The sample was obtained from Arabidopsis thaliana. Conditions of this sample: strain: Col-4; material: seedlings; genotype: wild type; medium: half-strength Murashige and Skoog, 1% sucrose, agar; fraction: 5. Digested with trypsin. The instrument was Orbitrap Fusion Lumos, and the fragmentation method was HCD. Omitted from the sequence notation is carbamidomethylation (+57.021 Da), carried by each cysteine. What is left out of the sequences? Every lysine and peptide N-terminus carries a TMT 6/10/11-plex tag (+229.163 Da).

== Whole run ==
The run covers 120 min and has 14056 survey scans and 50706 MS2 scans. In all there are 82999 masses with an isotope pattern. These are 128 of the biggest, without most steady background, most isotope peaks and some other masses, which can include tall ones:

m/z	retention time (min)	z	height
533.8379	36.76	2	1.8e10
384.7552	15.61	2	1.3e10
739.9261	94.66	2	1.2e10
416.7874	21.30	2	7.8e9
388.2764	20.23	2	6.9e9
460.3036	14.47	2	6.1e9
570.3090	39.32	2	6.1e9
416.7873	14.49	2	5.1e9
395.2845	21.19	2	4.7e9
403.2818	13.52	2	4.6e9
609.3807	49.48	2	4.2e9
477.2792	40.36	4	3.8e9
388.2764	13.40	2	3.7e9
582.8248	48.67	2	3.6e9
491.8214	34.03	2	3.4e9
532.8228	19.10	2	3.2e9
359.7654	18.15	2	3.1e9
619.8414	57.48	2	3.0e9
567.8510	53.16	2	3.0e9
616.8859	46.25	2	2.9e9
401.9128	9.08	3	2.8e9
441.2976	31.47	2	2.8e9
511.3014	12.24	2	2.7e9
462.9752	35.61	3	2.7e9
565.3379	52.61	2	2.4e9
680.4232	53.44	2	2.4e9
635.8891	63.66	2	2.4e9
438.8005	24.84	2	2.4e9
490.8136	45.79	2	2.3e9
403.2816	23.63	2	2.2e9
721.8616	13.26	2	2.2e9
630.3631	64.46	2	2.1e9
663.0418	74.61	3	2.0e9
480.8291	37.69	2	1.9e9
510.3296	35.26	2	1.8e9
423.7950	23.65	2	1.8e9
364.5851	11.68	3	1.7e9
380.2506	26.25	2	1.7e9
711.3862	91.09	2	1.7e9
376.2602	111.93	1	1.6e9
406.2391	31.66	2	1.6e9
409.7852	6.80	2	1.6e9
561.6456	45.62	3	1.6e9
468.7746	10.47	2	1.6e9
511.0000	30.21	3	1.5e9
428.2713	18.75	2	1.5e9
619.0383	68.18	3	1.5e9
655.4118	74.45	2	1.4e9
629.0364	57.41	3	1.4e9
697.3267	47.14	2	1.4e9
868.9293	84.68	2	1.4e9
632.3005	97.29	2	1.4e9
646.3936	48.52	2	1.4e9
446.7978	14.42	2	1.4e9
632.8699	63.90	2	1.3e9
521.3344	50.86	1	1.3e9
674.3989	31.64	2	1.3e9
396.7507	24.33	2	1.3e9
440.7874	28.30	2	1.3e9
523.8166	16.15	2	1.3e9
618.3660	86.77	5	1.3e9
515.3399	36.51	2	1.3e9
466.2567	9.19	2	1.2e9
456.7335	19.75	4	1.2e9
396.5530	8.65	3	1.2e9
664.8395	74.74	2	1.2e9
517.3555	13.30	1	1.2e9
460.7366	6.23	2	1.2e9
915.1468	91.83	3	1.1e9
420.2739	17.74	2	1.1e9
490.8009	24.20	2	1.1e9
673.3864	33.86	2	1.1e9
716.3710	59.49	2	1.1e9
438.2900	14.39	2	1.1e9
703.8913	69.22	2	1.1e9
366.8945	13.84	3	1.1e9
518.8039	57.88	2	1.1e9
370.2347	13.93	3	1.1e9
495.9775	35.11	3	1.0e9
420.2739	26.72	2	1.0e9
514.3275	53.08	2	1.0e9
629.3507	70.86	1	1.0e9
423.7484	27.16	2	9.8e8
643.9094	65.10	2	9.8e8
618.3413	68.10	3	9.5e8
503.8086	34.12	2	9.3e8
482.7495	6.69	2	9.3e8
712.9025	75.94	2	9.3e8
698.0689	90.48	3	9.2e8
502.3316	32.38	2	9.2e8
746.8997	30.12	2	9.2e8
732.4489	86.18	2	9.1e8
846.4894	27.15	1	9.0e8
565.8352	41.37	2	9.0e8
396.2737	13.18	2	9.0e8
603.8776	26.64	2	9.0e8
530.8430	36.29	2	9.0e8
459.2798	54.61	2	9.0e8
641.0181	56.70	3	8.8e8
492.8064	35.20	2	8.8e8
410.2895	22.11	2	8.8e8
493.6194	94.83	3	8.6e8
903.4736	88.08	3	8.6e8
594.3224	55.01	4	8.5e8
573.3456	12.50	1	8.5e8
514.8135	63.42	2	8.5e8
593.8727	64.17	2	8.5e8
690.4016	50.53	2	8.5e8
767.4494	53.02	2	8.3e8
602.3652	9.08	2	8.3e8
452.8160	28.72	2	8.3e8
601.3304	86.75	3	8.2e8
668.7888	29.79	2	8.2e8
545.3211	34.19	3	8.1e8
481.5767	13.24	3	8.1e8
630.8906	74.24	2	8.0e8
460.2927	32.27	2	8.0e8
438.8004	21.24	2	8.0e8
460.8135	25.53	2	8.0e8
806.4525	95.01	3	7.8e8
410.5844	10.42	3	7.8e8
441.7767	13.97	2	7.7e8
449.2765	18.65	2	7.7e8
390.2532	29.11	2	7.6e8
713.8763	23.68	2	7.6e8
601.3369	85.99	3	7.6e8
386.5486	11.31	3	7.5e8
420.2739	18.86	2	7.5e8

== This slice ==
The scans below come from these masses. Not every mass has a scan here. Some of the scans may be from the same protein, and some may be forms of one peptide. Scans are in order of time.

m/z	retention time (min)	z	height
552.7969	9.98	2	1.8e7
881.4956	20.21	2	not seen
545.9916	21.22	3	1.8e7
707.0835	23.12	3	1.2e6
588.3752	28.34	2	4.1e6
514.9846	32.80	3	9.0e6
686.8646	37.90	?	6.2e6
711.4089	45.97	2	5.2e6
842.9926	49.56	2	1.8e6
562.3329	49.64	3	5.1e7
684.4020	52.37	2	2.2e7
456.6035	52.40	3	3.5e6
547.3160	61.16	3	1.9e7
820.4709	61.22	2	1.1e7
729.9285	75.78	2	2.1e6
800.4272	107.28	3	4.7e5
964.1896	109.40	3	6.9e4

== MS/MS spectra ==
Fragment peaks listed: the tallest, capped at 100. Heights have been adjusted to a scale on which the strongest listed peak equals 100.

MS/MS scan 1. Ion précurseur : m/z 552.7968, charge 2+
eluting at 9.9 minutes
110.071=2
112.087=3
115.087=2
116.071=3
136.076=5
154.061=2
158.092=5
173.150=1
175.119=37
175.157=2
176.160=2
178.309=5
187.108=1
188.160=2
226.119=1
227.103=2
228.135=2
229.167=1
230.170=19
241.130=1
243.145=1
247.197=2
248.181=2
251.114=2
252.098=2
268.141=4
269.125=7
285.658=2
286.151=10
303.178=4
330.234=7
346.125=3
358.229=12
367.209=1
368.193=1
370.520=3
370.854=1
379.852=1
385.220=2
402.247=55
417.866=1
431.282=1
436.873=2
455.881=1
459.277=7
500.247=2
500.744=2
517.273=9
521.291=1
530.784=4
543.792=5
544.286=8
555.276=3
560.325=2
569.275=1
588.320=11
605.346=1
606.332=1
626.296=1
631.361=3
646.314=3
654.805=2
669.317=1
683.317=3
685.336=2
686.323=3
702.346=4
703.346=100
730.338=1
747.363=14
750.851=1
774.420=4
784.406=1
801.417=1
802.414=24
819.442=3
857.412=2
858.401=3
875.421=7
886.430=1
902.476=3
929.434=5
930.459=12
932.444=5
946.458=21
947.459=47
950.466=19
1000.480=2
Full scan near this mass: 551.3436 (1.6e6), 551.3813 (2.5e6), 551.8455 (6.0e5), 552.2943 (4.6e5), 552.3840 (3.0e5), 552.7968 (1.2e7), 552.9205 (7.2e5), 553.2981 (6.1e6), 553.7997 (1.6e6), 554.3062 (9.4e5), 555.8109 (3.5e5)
Interpreted peaks: {"112.09": "imm(R-NH3)", "158.09": "y1-NH3+", "175.12": "y1+", "228.14": "int(VQ)", "230.17": "tag ion", "286.15": "y2-NH3+", "303.18": "y2+", "330.23": "a1+", "346.13": "int(TED)", "358.23": "b1+", "385.22": "y3-NH3+", "402.25": "y3+", "431.28": "a2+", "459.28": "b2+", "500.25": "y4-NH3+", "517.27": "y4+", "543.79": "precursor-H2O++", "544.29": "precursor-NH3++", "560.33": "a3+", "588.32": "b3+", "646.31": "y5+", "685.34": "b4-H2O+", "686.32": "b4-NH3+", "703.35": "b4+", "730.34": "y6-NH3+", "747.36": "y6+", "774.42": "a5+", "784.41": "b5-H2O+", "802.41": "b5+"}
Proposed sequence: QTEDVQR - high
From: Mitochondrial fission 1 protein A (FIS1A, Q9M1J1)

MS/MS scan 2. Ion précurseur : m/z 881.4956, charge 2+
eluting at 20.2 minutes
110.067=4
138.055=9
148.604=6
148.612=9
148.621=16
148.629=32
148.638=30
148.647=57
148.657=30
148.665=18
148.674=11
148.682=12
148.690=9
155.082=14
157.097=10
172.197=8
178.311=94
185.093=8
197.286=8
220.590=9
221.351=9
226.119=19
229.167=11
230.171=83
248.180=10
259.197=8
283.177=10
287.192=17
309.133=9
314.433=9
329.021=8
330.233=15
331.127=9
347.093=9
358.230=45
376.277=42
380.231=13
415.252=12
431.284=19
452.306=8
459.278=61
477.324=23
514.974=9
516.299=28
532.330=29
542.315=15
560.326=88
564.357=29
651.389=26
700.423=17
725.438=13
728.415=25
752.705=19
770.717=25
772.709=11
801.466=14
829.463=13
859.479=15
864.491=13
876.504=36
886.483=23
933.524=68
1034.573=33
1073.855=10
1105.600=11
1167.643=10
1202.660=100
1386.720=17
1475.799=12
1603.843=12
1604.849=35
Interpreted peaks: {"155.08": "int(GP)", "226.12": "int(PQ)", "230.17": "tag ion", "259.20": "a1+", "287.19": "b1+", "330.23": "a2+", "358.23": "b2+", "376.28": "y1+", "431.28": "a3+", "459.28": "b3+", "477.32": "y2+", "532.33": "a4+", "542.32": "b4-H2O+", "560.33": "b4+", "564.36": "y3+", "651.39": "y4+", "700.42": "a6+", "728.42": "b6+", "801.47": "a7+", "829.46": "b7+", "859.48": "y6-NH3+", "876.50": "y6+", "886.48": "b8+", "933.52": "y7+", "1034.57": "y8+", "1105.60": "y9+", "1202.66": "y10+", "1386.72": "b13+", "1475.80": "y13+"}
Proposed sequence: GATTPATGPQSSTK - high
From: DUF7081 domain-containing protein (At3g22520, A0A5S9XF08)

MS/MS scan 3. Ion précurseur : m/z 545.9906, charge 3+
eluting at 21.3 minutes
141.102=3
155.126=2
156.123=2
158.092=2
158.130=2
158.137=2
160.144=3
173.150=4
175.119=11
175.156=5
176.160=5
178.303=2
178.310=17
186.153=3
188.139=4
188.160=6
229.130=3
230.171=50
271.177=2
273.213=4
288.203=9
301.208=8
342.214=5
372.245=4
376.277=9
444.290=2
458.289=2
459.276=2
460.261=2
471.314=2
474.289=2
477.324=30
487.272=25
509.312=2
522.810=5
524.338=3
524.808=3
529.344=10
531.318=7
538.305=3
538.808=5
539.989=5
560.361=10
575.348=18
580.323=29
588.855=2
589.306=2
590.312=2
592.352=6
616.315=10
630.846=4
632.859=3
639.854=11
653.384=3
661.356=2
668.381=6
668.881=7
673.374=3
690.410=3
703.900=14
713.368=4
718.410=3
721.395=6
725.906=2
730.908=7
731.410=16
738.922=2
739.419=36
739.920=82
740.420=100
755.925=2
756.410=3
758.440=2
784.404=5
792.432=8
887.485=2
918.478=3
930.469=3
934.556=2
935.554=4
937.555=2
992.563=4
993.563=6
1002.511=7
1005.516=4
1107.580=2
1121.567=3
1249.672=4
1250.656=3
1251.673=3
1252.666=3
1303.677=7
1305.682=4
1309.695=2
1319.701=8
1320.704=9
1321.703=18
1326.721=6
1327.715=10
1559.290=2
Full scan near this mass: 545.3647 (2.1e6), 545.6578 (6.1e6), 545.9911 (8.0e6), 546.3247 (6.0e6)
Interpreted peaks: {"230.17": "tag ion", "273.21": "a1+", "301.21": "b1+", "372.25": "b2+", "376.28": "y1+", "458.29": "b5++", "459.28": "a3+", "477.32": "y2+", "487.27": "b3+", "522.81": "b6++", "539.99": "precursor-H2O+++", "575.35": "y6++", "580.32": "b7++", "592.35": "y3+", "630.85": "b8++", "632.86": "y7++", "668.38": "y8++", "668.88": "y8++ iso1", "673.37": "int(DKAE)", "721.40": "y4+", "792.43": "y5+"}
Proposed sequence: AADKAEDTK - high
From: Uncharacterized protein (At4g21020, A0A654FRA3)

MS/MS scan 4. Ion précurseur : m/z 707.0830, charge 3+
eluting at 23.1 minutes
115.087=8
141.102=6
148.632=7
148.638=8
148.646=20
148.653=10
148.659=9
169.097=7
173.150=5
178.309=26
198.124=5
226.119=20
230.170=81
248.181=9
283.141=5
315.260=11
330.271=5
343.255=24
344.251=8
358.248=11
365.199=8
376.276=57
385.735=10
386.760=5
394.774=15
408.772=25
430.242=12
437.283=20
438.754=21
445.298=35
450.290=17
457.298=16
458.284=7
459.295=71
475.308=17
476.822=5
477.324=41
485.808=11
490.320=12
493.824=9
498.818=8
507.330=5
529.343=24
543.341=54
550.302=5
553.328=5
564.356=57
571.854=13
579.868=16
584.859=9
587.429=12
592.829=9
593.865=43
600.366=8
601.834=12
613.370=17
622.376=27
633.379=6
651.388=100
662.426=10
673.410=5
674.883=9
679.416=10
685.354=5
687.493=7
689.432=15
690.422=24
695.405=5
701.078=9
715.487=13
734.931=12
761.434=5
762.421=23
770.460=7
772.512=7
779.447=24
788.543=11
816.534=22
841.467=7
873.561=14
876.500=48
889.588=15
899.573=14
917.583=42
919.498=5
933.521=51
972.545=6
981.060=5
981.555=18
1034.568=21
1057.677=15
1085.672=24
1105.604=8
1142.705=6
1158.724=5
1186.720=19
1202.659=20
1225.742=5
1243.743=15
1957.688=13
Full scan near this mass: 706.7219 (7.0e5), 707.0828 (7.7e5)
Against scan 2, this peptide measures about 357.25 Da heavier. Recurring here: scan 2's y2+, y3+, y4+, y6+, y7+, y8+, y9+ and y10+. Moved by the same mass: that scan's b2+ to 715.49 (b3+ here), b3+ to 816.53 (b4+ here), b4+ to 917.58 (b5+ here), b6+ to 1085.67 (b7+ here), b7+ to 1186.72 (b8+ here).
Interpreted peaks: {"141.10": "int(PA-CO)", "169.10": "int(PA)", "198.12": "int(PQ-CO)", "226.12": "int(PQ)", "230.17": "tag ion", "283.14": "int(GPQ)", "358.25": "b3++", "376.28": "y1+", "408.77": "b4++", "430.24": "y6-NH3++", "438.75": "y6++", "450.29": "b5-H2O++", "459.30": "b5++", "477.32": "y2+", "498.82": "b6-H2O++", "543.34": "b7++", "564.36": "y3+", "584.86": "b8-H2O++", "587.43": "b1+", "592.83": "y10-H2O++", "593.87": "b8++", "601.83": "y10++", "613.37": "b9-H2O++", "622.38": "b9++", "633.38": "y4-H2O+", "651.39": "y4+", "687.49": "a3+", "701.08": "precursor-H2O+++", "715.49": "b3+", "734.93": "b11++", "761.43": "y5-H2O+", "762.42": "y5-NH3+", "779.45": "y5+", "788.54": "a4+", "816.53": "b4+", "876.50": "y6+", "889.59": "a5+", "899.57": "b5-H2O+", "917.58": "b5+", "933.52": "y7+", "1034.57": "y8+", "1057.68": "a7+", "1085.67": "b7+", "1105.60": "y9+", "1158.72": "a8+", "1186.72": "b8+", "1202.66": "y10+", "1225.74": "b9-H2O+", "1243.74": "b9+"}
Proposed sequence: KGATTPATGPQSSTK - high
From: DUF7081 domain-containing protein (At3g22520, A0A5S9XF08)

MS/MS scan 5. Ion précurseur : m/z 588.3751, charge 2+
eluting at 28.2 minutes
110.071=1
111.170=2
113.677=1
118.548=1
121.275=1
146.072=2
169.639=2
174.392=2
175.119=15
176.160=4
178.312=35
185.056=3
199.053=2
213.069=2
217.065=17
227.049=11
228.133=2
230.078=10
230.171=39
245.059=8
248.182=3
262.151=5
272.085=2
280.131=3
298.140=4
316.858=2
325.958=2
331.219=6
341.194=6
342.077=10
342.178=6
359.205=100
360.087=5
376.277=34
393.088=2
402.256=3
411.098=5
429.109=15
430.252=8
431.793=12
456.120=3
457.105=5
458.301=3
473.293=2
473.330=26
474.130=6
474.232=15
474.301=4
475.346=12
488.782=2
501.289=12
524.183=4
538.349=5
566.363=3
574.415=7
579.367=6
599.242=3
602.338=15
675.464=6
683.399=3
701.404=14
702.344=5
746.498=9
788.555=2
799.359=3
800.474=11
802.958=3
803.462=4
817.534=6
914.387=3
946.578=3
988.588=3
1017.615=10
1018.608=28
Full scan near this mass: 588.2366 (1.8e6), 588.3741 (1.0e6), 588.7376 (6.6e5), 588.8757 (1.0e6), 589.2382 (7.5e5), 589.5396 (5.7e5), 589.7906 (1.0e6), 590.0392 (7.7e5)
Interpreted peaks: {"230.17": "tag ion", "331.22": "a1+", "376.28": "y1+", "402.26": "a2+", "430.25": "b2+", "473.29": "a3+", "475.35": "y2+", "501.29": "b3+", "574.42": "y3+", "579.37": "precursor-H2O++", "602.34": "b4+", "675.46": "y4+", "683.40": "b5-H2O+", "701.40": "b5+", "746.50": "y5+", "800.47": "b6+", "817.53": "y6+"}
Proposed sequence: EAATVVK - high
From: Uncharacterized protein F12B17_10 (F12B17_10, Q9LXB6)

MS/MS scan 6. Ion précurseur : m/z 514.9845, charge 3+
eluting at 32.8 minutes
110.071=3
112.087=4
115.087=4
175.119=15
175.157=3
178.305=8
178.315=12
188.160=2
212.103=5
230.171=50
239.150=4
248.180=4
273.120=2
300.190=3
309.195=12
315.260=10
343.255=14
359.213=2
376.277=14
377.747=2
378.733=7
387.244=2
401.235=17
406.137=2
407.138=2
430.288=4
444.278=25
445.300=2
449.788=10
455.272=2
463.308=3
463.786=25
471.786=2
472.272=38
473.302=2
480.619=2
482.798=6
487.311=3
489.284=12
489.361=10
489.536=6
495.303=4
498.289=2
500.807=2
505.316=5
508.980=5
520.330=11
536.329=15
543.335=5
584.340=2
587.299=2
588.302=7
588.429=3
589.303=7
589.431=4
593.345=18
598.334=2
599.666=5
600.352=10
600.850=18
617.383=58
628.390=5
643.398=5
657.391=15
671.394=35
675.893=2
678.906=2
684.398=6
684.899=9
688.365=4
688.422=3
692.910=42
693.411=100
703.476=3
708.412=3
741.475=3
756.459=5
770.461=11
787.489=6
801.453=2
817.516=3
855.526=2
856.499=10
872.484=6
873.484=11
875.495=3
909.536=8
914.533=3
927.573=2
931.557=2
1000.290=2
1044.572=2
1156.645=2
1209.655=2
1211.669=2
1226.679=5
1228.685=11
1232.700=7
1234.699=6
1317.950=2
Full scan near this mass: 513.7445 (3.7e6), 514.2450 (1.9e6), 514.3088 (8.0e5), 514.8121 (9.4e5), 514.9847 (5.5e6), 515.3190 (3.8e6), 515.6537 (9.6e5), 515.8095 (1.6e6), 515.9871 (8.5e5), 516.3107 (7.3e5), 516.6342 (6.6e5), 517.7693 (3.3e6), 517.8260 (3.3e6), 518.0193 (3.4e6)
Interpreted peaks: {"112.09": "imm(R-NH3)", "230.17": "tag ion", "300.19": "y4-H2O++", "309.20": "y4++", "315.26": "a1+", "343.26": "b1+", "376.28": "y1+", "378.73": "y5-NH3++", "387.24": "y5++", "445.30": "y2-H2O+", "455.27": "b7-NH3++", "463.31": "y2+", "463.79": "b7++", "500.81": "y8++", "508.98": "precursor-H2O+++", "520.33": "y3+", "536.33": "y9++", "543.34": "b3+", "584.34": "b10++", "600.35": "b4+", "600.85": "y10++", "617.38": "y4+", "643.40": "a5+", "671.39": "b5+", "756.46": "y5-NH3+", "770.46": "b6+", "855.53": "y6-NH3+", "909.54": "b7-NH3+"}
Proposed sequence: LEAGAVRPGSK - high
From: Uncharacterized protein F12B17_10 (F12B17_10, Q9LXB6)

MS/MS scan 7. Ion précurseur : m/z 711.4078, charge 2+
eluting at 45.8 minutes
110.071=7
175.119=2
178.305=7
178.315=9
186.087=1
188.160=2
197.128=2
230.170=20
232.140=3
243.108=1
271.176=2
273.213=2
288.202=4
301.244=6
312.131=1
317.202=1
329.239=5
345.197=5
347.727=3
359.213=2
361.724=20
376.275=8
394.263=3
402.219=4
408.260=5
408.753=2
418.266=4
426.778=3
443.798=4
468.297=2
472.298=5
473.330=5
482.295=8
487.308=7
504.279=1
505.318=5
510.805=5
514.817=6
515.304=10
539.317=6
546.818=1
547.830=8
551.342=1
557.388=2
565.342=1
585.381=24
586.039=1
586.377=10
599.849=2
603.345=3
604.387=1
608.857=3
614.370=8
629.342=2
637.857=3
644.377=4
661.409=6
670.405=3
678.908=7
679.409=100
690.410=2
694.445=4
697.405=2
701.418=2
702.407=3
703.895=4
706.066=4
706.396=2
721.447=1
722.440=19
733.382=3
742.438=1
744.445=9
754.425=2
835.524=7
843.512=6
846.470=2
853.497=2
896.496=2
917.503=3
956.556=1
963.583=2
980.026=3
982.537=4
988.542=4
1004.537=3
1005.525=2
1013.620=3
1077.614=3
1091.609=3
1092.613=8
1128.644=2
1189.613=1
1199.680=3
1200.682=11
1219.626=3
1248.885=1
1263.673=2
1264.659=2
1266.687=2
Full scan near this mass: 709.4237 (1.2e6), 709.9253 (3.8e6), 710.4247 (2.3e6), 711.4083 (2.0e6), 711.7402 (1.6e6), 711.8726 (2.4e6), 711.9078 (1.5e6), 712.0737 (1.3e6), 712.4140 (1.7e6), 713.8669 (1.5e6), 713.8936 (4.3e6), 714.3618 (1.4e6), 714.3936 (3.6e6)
Interpreted peaks: {"230.17": "tag ion", "317.20": "a1+", "345.20": "b1+", "376.28": "y1+", "402.22": "b2+", "487.31": "a3+", "505.32": "y2+", "510.81": "y7++", "515.30": "b3+", "539.32": "y8++", "586.38": "y3-H2O+", "604.39": "y3+", "614.37": "b4+", "644.38": "y4-NH3+", "661.41": "y4+", "679.41": "precursor-CH4SO++", "697.41": "b5-CH4SO+", "702.41": "precursor-H2O++", "744.45": "y5-CH4SO+", "754.43": "b6-CH4SO+", "843.51": "y6-CH4SO+", "853.50": "b7-CH4SO+", "917.50": "b7+", "982.54": "b8-CH4SO+", "1013.62": "y8-CH4SO+", "1077.61": "y8+"}
Proposed sequence: DGIVM[+15.9949]GVEK - high
From: Proteasome subunit alpha type-3 (PAG1, O23715)
Probably co-isolated: KNNVNTSALTQSEIR, 3+, precursor 711.74. Ions: y1+ 175.12, y2+ 288.20, y4+ 504.28, y6+ 733.38, y7+ 846.47, y9+ 1004.54, y11+ 1219.63

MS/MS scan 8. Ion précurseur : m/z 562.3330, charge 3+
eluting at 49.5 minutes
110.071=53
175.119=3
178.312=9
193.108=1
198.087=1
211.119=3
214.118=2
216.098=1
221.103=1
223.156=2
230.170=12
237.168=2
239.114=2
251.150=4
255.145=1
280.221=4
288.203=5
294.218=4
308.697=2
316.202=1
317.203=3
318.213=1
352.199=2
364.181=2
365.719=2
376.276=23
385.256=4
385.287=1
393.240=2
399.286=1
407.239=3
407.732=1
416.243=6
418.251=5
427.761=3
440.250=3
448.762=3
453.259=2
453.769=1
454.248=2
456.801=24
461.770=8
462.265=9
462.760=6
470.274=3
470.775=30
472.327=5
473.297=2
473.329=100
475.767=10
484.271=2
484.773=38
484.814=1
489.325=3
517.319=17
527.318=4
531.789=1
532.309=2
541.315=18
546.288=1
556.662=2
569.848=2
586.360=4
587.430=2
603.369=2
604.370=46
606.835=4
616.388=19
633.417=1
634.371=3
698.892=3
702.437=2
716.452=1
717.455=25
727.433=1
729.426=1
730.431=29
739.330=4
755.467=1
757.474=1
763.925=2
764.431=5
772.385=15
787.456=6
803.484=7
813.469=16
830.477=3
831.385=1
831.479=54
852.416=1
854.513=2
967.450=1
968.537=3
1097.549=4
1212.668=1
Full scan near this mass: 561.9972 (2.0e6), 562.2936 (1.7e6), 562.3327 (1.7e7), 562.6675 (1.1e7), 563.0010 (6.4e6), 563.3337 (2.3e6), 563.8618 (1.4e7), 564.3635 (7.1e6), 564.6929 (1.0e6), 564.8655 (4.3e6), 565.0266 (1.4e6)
Interpreted peaks: {"110.07": "imm(H)", "198.09": "int(NT-H2O)", "211.12": "int(TH-CO)", "214.12": "int(VN)", "216.10": "int(NT)", "221.10": "int(TH-H2O)", "223.16": "int(HL-CO)", "230.17": "tag ion", "237.17": "y2++", "239.11": "int(TH)", "251.15": "int(HL)", "317.20": "b1+", "352.20": "int(THL)", "376.28": "y1+", "418.25": "b2+", "427.76": "y5++", "473.33": "y2+", "475.77": "b7-H2O++", "484.77": "b7++", "489.33": "a3+", "517.32": "b3+", "532.31": "b8-H2O++", "541.32": "b8++", "556.66": "precursor-NH3+++", "586.36": "y3-H2O+", "604.37": "y3+", "606.84": "b9++", "616.39": "b4+", "634.37": "y9++", "702.44": "a5+", "717.46": "y4+", "730.43": "b5+", "803.48": "a6+", "813.47": "b6-H2O+", "831.48": "b6+", "854.51": "y5+", "968.54": "b7+", "1212.67": "b9+"}
Proposed sequence: STVVNTHLMPK - high
From: Is a member of the PF|00364 Biotin-requiring enzymes family (BLP1, Q8VZ68)

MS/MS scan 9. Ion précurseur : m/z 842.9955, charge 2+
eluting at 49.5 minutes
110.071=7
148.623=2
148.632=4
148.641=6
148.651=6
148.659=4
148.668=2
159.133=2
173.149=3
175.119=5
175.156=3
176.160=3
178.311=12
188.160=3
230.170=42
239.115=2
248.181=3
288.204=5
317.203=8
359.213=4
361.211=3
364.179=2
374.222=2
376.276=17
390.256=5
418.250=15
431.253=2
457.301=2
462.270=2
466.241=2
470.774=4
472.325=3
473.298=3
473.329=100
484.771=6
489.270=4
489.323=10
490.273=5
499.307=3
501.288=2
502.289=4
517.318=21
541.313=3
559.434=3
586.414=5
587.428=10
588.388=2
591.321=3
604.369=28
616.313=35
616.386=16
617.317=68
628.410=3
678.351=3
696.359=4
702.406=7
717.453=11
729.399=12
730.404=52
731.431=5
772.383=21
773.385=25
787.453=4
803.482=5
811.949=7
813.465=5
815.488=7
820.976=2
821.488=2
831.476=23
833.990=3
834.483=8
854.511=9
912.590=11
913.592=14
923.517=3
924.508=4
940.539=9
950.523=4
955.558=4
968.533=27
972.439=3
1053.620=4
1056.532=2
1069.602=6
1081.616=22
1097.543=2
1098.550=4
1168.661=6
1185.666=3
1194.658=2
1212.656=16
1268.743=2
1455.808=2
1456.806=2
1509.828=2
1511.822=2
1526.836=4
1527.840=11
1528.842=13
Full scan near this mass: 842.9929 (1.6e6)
Same neutral mass as scan 8, at another charge and at about the same time. Recurring here: scan 8's b7++, b8++, b9+, y1+, y2+, y3+, y4+ and y5+.
Interpreted peaks: {"110.07": "imm(H)", "230.17": "tag ion", "239.12": "int(TH)", "317.20": "b1+", "376.28": "y1+", "390.26": "a2+", "418.25": "b2+", "466.24": "int(NTHL)", "473.33": "y2+", "484.77": "b7++", "489.32": "a3+", "499.31": "b3-H2O+", "517.32": "b3+", "541.31": "b8++", "588.39": "a4+", "604.37": "y3+", "616.39": "b4+", "717.45": "y4+", "803.48": "a6+", "813.47": "b6-H2O+", "831.48": "b6+", "833.99": "precursor-H2O++", "834.48": "precursor-NH3++", "854.51": "y5+", "940.54": "a7+", "950.52": "b7-H2O+", "955.56": "y6+", "968.53": "b7+", "1053.62": "a8+", "1069.60": "y7+", "1081.62": "b8+", "1168.66": "y8+", "1194.66": "b9-H2O+", "1212.66": "b9+"}
Proposed sequence: STVVNTHLMPK - high
From: Is a member of the PF|00364 Biotin-requiring enzymes family (BLP1, Q8VZ68)

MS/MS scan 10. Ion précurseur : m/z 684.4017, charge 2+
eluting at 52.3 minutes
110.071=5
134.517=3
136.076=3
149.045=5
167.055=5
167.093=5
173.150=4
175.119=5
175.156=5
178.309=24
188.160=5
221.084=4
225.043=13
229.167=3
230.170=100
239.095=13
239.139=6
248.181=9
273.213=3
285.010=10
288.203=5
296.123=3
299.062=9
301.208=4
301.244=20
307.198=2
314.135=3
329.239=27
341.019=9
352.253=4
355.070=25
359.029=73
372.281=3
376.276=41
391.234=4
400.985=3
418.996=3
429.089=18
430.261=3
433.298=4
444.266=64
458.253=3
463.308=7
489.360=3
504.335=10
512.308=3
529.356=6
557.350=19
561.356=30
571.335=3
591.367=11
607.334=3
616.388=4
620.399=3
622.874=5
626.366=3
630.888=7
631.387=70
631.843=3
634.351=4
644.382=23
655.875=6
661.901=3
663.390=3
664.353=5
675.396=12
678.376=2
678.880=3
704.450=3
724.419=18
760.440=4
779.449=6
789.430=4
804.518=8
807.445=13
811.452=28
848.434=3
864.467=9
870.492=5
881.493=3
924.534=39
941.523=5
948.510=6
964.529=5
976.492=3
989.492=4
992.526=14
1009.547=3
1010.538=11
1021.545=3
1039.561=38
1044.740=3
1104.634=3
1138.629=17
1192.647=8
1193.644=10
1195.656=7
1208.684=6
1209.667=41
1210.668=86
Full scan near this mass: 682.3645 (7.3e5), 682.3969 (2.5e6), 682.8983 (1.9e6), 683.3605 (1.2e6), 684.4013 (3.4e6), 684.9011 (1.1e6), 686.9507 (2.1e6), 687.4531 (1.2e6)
Interpreted peaks: {"136.08": "imm(Y)", "230.17": "tag ion", "301.24": "a1+", "329.24": "b1+", "376.28": "y1+", "444.27": "b2+", "504.34": "y2+", "529.36": "a3+", "557.35": "b3+", "561.36": "y3+", "616.39": "a4+", "626.37": "b4-H2O+", "644.38": "b4+", "675.40": "precursor-H2O++", "724.42": "y4+", "779.45": "a5+", "789.43": "b5-H2O+", "807.45": "b5+", "811.45": "y5+", "864.47": "b6+", "924.53": "y6+", "964.53": "a7+", "992.53": "b7+", "1021.55": "y7-H2O+", "1039.56": "y7+"}
Proposed sequence: VDLSYGQK - high
From: DUF7081 domain-containing protein (At3g22520, A0A5S9XF08)

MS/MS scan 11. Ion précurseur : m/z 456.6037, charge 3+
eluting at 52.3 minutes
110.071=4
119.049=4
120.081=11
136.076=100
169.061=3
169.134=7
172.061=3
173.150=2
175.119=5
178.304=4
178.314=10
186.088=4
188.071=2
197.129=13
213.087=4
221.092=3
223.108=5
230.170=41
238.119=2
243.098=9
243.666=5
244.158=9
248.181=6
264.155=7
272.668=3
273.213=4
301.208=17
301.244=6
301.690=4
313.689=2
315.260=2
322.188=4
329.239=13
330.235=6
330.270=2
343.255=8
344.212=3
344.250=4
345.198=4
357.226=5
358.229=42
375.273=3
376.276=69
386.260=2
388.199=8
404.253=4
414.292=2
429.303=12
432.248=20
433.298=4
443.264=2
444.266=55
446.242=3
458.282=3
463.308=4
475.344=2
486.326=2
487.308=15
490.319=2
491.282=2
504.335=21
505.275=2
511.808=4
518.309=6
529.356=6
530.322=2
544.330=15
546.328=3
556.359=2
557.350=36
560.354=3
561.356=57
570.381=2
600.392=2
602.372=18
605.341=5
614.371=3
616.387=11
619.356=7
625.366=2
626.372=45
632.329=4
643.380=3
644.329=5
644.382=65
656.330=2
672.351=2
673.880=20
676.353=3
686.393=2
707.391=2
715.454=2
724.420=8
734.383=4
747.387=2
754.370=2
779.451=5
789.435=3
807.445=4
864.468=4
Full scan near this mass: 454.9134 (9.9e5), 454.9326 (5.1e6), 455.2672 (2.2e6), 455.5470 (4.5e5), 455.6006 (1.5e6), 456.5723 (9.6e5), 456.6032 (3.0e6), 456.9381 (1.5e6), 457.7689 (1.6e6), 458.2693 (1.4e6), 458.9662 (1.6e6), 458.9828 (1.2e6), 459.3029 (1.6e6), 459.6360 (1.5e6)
The same neutral mass as scan 10, at another charge and at about the same time. The peaks in common include scan 10's b3+, b4+, b5+, b6+, y1+, y2+, y3+ and y4+.
Interpreted peaks: {"136.08": "imm(Y)", "186.09": "int(GQ)", "221.09": "int(YG)", "230.17": "tag ion", "244.16": "y2-NH3++", "272.67": "y3-NH3++", "301.24": "a1+", "329.24": "b1+", "376.28": "y1+", "444.27": "b2+", "486.33": "y2-H2O+", "487.31": "y2-NH3+", "504.34": "y2+", "529.36": "a3+", "544.33": "y3-NH3+", "557.35": "b3+", "561.36": "y3+", "616.39": "a4+", "626.37": "b4-H2O+", "644.38": "b4+", "707.39": "y4-NH3+", "724.42": "y4+", "779.45": "a5+", "789.44": "b5-H2O+", "807.45": "b5+", "864.47": "b6+"}
Proposed sequence: VDLSYGQK - high
From: DUF7081 domain-containing protein (At3g22520, A0A5S9XF08)

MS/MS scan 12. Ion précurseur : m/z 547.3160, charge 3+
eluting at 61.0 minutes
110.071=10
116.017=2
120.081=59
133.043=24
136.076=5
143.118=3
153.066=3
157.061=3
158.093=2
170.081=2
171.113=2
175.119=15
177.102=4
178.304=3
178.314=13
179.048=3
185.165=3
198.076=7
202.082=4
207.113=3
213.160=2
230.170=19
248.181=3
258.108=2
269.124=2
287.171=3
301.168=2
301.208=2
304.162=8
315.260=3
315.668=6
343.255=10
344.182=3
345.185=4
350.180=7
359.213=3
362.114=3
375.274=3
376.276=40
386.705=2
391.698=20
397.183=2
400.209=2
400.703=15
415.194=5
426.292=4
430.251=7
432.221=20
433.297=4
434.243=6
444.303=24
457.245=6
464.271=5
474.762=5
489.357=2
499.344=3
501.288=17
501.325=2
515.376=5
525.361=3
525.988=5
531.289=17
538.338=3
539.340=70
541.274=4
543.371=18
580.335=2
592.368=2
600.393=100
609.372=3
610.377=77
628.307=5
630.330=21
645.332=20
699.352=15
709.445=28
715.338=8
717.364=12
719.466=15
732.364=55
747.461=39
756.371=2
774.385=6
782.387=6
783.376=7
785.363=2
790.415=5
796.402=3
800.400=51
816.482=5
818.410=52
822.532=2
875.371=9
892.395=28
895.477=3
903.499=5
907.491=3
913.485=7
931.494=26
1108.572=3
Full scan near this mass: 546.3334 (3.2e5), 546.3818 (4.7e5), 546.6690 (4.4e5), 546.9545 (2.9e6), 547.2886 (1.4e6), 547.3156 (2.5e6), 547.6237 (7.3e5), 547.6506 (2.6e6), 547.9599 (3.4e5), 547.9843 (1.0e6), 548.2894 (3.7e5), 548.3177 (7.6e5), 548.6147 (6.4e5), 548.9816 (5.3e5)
Interpreted peaks: {"136.08": "imm(Y)", "230.17": "tag ion", "359.21": "b1+", "376.28": "y1+", "430.25": "b2+", "501.29": "b3+", "539.34": "y2+", "592.37": "y3-H2O+", "610.38": "y3+", "630.33": "b4+", "699.35": "b5-H2O+", "709.45": "y4+", "717.36": "b5+", "790.42": "a6+", "800.40": "b6-H2O+", "818.41": "b6+", "822.53": "y5+", "903.50": "a7+", "913.49": "b7-H2O+", "931.49": "b7+"}
Proposed sequence: EAAESTLVAYK - high
From: 14-3-3-like protein GF14 nu (GRF7, Q96300) (or a close relative)
Probably co-isolated: ITVGFCSNVQER, 3+, precursor 546.96. Ions: y1+ 175.12, y2+ 304.16, y3+ 432.22, b2+ 444.30, y4+ 531.29, b3+ 543.37, b4+ 600.39, y5+ 645.33, y6+ 732.36, b5+ 747.46, y7+ 892.40, b6+ 907.49, b8+ 1108.57

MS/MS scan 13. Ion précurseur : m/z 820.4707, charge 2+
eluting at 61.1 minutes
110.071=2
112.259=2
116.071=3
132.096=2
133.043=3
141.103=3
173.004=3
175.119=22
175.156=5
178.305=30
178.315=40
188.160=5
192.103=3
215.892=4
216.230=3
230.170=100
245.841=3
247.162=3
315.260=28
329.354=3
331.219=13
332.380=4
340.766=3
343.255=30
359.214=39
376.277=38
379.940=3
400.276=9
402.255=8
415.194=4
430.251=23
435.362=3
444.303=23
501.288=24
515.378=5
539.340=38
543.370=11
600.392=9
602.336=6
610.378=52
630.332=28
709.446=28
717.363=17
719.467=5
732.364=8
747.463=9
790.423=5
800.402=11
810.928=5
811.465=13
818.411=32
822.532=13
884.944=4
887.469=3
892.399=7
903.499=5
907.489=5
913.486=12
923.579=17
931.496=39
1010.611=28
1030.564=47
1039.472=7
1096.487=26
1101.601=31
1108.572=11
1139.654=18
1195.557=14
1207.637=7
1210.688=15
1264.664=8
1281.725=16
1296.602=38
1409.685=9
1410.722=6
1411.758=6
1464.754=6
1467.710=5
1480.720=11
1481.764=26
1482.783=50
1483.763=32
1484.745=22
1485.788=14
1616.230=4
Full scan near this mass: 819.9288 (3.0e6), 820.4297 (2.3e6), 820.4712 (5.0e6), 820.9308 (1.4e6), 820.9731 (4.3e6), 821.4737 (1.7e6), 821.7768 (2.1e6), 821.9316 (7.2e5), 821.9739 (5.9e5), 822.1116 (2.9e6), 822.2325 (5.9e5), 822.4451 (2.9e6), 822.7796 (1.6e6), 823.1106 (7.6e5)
The same neutral mass as scan 12, at another charge and at about the same time. Shared peaks include that scan's b5+, b6+, b7+, y1+, y2+, y3+, y4+ and y5+.
Interpreted peaks: {"230.17": "tag ion", "331.22": "a1+", "359.21": "b1+", "376.28": "y1+", "402.26": "a2+", "430.25": "b2+", "501.29": "b3+", "539.34": "y2+", "602.34": "a4+", "610.38": "y3+", "630.33": "b4+", "709.45": "y4+", "717.36": "b5+", "800.40": "b6-H2O+", "811.47": "precursor-H2O++", "818.41": "b6+", "822.53": "y5+", "903.50": "a7+", "913.49": "b7-H2O+", "923.58": "y6+", "931.50": "b7+", "1010.61": "y7+", "1030.56": "b8+", "1101.60": "b9+", "1139.65": "y8+", "1210.69": "y9+", "1264.66": "b10+", "1281.73": "y10+"}
Proposed sequence: EAAESTLVAYK - high
From: 14-3-3-like protein GF14 nu (GRF7, Q96300) (or a close relative)
Probably co-isolated: ITVGFCSNVQER, 2+, precursor 819.93. Ions: y1+ 175.12, b2+ 444.30, b3+ 543.37, b4+ 600.39, y6+ 732.36, b5+ 747.46, y7+ 892.40, b6+ 907.49, y8+ 1039.47, y9+ 1096.49, b8+ 1108.57, y10+ 1195.56, b9+ 1207.64, y11+ 1296.60

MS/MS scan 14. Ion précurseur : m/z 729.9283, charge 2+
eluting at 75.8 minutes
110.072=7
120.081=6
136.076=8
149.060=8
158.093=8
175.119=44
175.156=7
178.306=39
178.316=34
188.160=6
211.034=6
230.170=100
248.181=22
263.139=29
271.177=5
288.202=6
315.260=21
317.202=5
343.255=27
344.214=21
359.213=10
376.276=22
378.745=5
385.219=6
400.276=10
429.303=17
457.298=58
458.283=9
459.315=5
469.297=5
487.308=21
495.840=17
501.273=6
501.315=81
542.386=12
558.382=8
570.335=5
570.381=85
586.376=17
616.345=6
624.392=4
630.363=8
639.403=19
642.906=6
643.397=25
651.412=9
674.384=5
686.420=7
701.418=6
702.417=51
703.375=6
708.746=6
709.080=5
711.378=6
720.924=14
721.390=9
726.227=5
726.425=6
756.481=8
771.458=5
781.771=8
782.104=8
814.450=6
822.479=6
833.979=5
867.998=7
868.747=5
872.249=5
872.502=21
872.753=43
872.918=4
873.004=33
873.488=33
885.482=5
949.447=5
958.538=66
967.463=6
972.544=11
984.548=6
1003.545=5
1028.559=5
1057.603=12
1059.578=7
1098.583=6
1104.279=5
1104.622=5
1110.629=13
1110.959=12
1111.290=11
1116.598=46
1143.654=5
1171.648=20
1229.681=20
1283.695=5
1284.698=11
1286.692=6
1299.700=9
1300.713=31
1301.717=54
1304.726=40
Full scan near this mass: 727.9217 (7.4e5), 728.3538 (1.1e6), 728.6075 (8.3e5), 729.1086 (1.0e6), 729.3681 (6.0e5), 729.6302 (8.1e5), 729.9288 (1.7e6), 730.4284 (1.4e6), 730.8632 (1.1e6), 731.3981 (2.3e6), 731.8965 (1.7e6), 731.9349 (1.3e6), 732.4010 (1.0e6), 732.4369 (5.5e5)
Interpreted peaks: {"158.09": "y1-NH3+", "175.12": "y1+", "230.17": "tag ion", "271.18": "y2-NH3+", "288.20": "y2+", "315.26": "a1+", "343.26": "b1+", "385.22": "y3-NH3+", "400.28": "b2+", "459.32": "a3+", "469.30": "b3-H2O+", "487.31": "b3+", "501.32": "y4+", "558.38": "a4+", "586.38": "b4+", "616.35": "y5+", "643.40": "b5+", "703.38": "y6+", "720.92": "precursor-H2O++", "756.48": "b6+", "873.49": "y8+", "958.54": "b8+", "972.54": "y9+", "1057.60": "b9+", "1059.58": "y10+", "1098.58": "y11-H2O+", "1116.60": "y11+", "1143.65": "a10+", "1171.65": "b10+"}
Proposed sequence: LGSVGLSDVNIR - high
From: Pumilio homolog 4 (APUM4, Q9SS47)

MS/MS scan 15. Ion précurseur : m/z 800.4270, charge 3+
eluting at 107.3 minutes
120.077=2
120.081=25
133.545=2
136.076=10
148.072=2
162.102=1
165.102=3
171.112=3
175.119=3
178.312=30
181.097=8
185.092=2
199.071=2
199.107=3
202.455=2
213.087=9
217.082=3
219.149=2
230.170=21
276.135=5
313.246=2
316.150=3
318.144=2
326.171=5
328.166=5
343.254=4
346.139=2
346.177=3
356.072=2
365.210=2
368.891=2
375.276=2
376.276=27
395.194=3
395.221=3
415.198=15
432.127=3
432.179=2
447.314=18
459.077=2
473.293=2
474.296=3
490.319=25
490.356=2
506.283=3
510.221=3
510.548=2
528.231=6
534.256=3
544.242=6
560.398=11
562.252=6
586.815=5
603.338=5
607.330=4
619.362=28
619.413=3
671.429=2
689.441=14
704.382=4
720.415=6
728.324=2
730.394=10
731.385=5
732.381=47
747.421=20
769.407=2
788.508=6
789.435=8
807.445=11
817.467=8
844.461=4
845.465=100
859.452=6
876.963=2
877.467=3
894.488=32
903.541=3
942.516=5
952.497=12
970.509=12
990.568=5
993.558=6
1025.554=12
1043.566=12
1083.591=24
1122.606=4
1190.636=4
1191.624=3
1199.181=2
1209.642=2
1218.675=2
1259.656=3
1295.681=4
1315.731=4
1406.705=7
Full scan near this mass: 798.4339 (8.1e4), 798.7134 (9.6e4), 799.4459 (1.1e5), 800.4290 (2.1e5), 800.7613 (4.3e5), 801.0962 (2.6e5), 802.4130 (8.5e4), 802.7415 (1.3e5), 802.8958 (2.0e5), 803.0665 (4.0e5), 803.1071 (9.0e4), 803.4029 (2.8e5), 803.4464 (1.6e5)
Interpreted peaks: {"120.08": "imm(F)", "171.11": "int(PT-CO)", "181.10": "int(PT-H2O)", "199.07": "int(SE-H2O)", "199.11": "int(PT)", "217.08": "int(SE)", "230.17": "tag ion", "276.14": "int(FQ)", "316.15": "int(SEV)", "328.17": "int(PTF-H2O)", "343.25": "b1+", "346.18": "int(PTF)", "365.21": "y4-H2O++", "376.28": "y1+", "473.29": "y2-NH3+", "474.30": "b2+", "490.32": "y2+", "562.25": "int(PTFSE)", "603.34": "b3+", "619.36": "y3+", "704.38": "a4+", "730.39": "y4-NH3+", "732.38": "b4+", "747.42": "y4+", "817.47": "a5+", "845.47": "b5+", "877.47": "y5-NH3+", "894.49": "y5+", "942.52": "b6+", "993.56": "y6+", "1025.55": "b7-H2O+", "1043.57": "b7+", "1122.61": "y7+", "1190.64": "b8+", "1191.62": "y8-H2O+", "1209.64": "y8+", "1259.66": "b9-H2O+", "1406.71": "b10+"}
Proposed sequence: LMEEIPTFSEVFQENK - high
From: DUF7081 domain-containing protein (At3g22520, A0A5S9XF08)
Probably co-isolated: FETLSYLPDLSDVELAK, 3+, precursor 800.11. Ions: y2+ 447.31, b2+ 506.28, y3+ 560.40, b3+ 607.33, y4+ 689.44, b4+ 720.42, y5+ 788.51, b5+ 807.45, y6+ 903.54, b6+ 970.51, y7+ 990.57, b7+ 1083.59, y9+ 1218.68, b9+ 1295.68, y10+ 1315.73

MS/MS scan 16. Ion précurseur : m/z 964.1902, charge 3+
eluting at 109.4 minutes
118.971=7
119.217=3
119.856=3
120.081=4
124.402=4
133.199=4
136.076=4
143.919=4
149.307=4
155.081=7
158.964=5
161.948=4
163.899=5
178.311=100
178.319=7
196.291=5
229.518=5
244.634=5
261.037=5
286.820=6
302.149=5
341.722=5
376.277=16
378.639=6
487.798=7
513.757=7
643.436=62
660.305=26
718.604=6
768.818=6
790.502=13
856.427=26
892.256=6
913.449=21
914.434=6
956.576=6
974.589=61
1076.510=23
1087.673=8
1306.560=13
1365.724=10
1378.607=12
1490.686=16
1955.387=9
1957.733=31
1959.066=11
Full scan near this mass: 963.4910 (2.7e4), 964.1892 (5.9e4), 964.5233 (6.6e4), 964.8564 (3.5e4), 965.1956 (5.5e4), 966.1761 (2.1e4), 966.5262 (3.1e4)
Interpreted peaks: {"120.08": "imm(F)", "136.08": "imm(Y)", "155.08": "int(PG)", "302.15": "int(FPG)", "376.28": "y1+", "487.80": "y7++", "643.44": "y4+", "660.31": "b4+", "790.50": "y5+", "856.43": "b6+", "913.45": "b7+", "956.58": "y7-H2O+", "974.59": "y7+", "1076.51": "b8+", "1087.67": "y8+", "1306.56": "b10+", "1490.69": "b12+"}
Proposed sequence: EDGEPVGYN[+0.9840]DALITVLPSFPGIK - fairly high
From: Is a member of the PF|00364 Biotin-requiring enzymes family (BLP1, Q8VZ68)

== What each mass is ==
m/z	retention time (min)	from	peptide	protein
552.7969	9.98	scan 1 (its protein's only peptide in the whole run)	QTEDVQR	FIS1A (rests on one peptide)
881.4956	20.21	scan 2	GATTPATGPQSSTK	DUF7081 domain-containing protein (A0A5S9XF08)
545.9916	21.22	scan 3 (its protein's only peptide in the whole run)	AADKAEDTK	Uncharacterized protein (A0A654FRA3) (rests on one peptide)
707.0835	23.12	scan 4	KGATTPATGPQSSTK	DUF7081 domain-containing protein (A0A5S9XF08)
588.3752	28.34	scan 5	EAATVVK	Uncharacterized protein F12B17_10 (Q9LXB6)
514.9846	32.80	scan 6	LEAGAVRPGSK	Uncharacterized protein F12B17_10 (Q9LXB6)
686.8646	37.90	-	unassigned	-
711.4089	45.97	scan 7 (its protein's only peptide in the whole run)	DGIVM[+15.9949]GVEK	PAG1 (rests on one peptide)
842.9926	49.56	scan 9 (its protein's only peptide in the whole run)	STVVNTHLMPK	BLP1 (rests on one peptide)
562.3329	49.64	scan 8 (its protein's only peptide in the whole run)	STVVNTHLMPK	BLP1 (rests on one peptide)
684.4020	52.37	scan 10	VDLSYGQK	DUF7081 domain-containing protein (A0A5S9XF08)
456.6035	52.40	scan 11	VDLSYGQK	DUF7081 domain-containing protein (A0A5S9XF08)
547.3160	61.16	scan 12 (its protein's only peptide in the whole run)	EAAESTLVAYK	GRF7 (or a close relative) (rests on one peptide)
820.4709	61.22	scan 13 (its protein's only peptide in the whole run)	EAAESTLVAYK	GRF7 (or a close relative) (rests on one peptide)
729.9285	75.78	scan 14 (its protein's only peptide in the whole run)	LGSVGLSDVNIR	APUM4 (rests on one peptide)
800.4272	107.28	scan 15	LMEEIPTFSEVFQENK	DUF7081 domain-containing protein (A0A5S9XF08)
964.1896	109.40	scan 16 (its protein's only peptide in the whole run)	EDGEPVGYN[+0.9840]DALITVLPSFPGIK	BLP1 (rests on one peptide)

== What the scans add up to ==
- Scans 2, 4, 10, 11 and 15: 4 peptides of DUF7081 domain-containing protein (At3g22520, A0A5S9XF08). These scans cover residues 269-283, 452-467 and 544-551 of its 600 residues.
- Scans 5 and 6: 2 peptides of Uncharacterized protein F12B17_10 (F12B17_10, Q9LXB6). These scans cover residues 627-637 and 727-733 of its 804 residues.
- Scans 8, 9 and 16: 2 peptides of Is a member of the PF|00364 Biotin-requiring enzymes family (BLP1, Q8VZ68). These scans cover residues 80-90 and 249-271 of its 274 residues.